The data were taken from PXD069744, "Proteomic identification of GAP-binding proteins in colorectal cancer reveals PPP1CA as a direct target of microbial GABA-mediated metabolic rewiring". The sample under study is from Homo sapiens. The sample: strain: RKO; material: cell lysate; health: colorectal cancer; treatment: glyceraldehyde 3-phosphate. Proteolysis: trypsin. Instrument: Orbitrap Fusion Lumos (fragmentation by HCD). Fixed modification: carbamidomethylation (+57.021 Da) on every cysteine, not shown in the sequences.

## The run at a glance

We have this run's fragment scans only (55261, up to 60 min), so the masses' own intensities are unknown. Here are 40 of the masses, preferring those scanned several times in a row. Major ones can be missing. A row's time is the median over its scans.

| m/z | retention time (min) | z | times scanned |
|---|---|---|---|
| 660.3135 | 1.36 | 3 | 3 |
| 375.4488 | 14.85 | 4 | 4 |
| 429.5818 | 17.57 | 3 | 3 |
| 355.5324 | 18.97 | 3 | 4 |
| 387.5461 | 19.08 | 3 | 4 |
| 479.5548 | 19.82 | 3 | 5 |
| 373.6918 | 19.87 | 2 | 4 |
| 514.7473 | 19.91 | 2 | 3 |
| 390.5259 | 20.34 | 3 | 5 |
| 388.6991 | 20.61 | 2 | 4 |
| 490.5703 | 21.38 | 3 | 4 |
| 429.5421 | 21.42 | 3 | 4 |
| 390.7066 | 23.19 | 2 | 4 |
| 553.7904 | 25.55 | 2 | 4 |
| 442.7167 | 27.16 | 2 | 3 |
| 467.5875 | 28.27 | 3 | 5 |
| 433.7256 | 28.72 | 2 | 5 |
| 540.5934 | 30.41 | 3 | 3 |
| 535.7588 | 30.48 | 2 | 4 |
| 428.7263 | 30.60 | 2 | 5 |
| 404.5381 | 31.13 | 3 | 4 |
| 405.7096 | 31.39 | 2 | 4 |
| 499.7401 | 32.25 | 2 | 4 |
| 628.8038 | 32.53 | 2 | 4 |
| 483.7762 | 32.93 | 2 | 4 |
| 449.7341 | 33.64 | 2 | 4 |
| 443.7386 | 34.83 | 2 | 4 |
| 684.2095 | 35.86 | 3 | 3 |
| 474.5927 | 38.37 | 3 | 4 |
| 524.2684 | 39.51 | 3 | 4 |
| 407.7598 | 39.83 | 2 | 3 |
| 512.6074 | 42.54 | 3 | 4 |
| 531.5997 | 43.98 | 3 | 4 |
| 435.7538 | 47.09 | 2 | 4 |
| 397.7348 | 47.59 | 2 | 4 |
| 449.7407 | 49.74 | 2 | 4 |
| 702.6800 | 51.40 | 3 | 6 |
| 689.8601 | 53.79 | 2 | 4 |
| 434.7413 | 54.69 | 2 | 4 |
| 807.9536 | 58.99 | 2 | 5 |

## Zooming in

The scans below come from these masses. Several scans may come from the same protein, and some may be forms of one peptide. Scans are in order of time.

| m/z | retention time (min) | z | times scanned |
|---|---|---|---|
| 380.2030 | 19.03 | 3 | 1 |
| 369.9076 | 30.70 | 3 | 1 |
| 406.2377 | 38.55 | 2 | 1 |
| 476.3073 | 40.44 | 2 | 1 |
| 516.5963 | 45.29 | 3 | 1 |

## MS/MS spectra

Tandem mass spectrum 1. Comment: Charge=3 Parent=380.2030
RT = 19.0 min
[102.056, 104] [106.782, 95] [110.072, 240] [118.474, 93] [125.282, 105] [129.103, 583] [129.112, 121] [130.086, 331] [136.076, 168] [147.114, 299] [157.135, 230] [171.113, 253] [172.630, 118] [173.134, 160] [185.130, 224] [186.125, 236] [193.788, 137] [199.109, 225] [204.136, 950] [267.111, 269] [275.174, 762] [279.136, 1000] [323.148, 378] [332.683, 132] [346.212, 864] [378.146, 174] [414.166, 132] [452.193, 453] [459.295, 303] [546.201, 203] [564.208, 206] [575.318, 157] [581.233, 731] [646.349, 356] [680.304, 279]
Fragment assignments:
102.056,imm E
110.072,imm H
129.103,y1-H2O
130.086,y1-NH3
147.114,y1
157.135,LA-CO internal
185.130,LA internal
186.125,y2-H2O
204.136,y2
267.111,HE internal
275.174,y3
323.148,b3
346.212,y4
452.193,b4
459.295,y5
564.208,b5-NH3
581.233,b5
680.304,b6
Rank 1: ANHEEVLAAGK
Posterior probability: 0.99
Other candidates: n/a

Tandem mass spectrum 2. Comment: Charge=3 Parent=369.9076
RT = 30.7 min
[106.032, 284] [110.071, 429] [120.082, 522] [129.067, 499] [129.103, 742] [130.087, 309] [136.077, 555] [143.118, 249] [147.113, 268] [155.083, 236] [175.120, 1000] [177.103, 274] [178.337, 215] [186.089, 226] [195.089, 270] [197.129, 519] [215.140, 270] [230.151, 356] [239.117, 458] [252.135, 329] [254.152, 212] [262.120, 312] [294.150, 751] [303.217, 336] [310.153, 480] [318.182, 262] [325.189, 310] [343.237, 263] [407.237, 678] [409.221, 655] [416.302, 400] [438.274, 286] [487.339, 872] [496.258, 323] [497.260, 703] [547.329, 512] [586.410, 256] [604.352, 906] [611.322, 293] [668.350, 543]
Fragment assignments:
110.071,imm H
175.120,y1
239.117,b2
303.217,y2
310.153,b3
409.221,b4
416.302,y3
487.339,y4
586.410,y5
Rank 1: THAVLVALKR
Posterior probability: 0.99
Other candidates: n/a

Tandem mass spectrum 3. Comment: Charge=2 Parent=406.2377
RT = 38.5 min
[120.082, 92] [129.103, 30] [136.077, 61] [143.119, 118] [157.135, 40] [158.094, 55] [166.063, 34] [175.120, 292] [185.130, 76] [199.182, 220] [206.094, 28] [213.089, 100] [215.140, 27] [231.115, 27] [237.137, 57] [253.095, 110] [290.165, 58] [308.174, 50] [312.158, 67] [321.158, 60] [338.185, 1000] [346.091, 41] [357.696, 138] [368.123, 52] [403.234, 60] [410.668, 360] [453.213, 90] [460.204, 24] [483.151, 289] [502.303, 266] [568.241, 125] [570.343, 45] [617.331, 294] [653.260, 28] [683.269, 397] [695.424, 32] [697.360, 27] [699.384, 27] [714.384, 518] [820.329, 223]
Fragment assignments: -
Rank 1: not identified

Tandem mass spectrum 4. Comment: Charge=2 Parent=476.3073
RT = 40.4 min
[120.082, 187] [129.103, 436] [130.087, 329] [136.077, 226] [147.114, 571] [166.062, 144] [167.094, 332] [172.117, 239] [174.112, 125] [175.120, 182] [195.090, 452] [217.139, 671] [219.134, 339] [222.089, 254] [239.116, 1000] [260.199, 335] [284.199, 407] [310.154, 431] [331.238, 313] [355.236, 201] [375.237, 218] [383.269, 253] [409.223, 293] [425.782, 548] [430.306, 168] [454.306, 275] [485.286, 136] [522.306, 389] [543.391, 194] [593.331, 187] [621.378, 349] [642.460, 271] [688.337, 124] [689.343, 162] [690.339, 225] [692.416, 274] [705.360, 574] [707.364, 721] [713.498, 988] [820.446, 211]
Relative to scan 2, the neutral mass is about 156.10 Da lighter. The peaks in common include that scan's b2, b3 and b4. Shifted by that mass: scan 2's y2 to 147.114 (y1 here), y3 to 260.199 (y2 here), y4 to 331.238 (y3 here), y5 to 430.306 (y4 here).
Fragment assignments:
129.103,y1-H2O
130.087,y1-NH3
147.114,y1
239.116,b2
260.199,y2
284.199,AVL internal
310.154,b3
331.238,y3
383.269,AVLV internal
409.223,b4
425.782,y8^2
430.306,y4
522.306,b5
543.391,y5
621.378,b6
642.460,y6
692.416,b7
713.498,y7
Rank 1: THAVLVALK
Posterior probability: 0.99
Other candidates: n/a

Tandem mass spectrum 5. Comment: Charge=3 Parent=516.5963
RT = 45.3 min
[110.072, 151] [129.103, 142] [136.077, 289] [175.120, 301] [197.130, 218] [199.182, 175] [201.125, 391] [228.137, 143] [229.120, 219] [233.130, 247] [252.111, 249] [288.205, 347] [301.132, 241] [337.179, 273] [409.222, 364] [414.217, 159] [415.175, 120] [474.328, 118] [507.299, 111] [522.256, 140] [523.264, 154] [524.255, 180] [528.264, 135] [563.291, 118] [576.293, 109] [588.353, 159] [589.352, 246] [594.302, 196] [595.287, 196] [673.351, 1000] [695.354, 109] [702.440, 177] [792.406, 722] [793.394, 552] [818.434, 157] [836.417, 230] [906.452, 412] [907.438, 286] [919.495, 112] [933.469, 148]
Fragment assignments:
110.072,imm H
136.077,imm Y
175.120,y1
201.125,a2
229.120,b2
409.222,y3
414.217,IYH internal
415.175,YHN internal
522.256,y9^2
523.264,y4
528.264,IYHN internal
576.293,y5-H2O
594.302,y5
695.354,y6
792.406,y7
906.452,y8
Rank 1: VQ(deam)IYHNPTANSFR
Posterior probability: 0.90
Other candidates: n/a

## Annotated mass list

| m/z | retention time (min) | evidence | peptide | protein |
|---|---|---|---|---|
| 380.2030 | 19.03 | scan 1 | ANHEEVLAAGK | PNP |
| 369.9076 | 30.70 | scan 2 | THAVLVALKR | PSMA1 |
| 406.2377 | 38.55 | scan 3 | unassigned | - |
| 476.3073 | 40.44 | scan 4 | THAVLVALK | PSMA1 |
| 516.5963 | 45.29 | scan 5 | VQ(deam)IYHNPTANSFR | VASP |

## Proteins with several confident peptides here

- Scans 2 and 4: 2 peptides of Proteasome subunit alpha type-1 (PSMA1, P25786). These scans cover residues 42-51 of its 263 residues.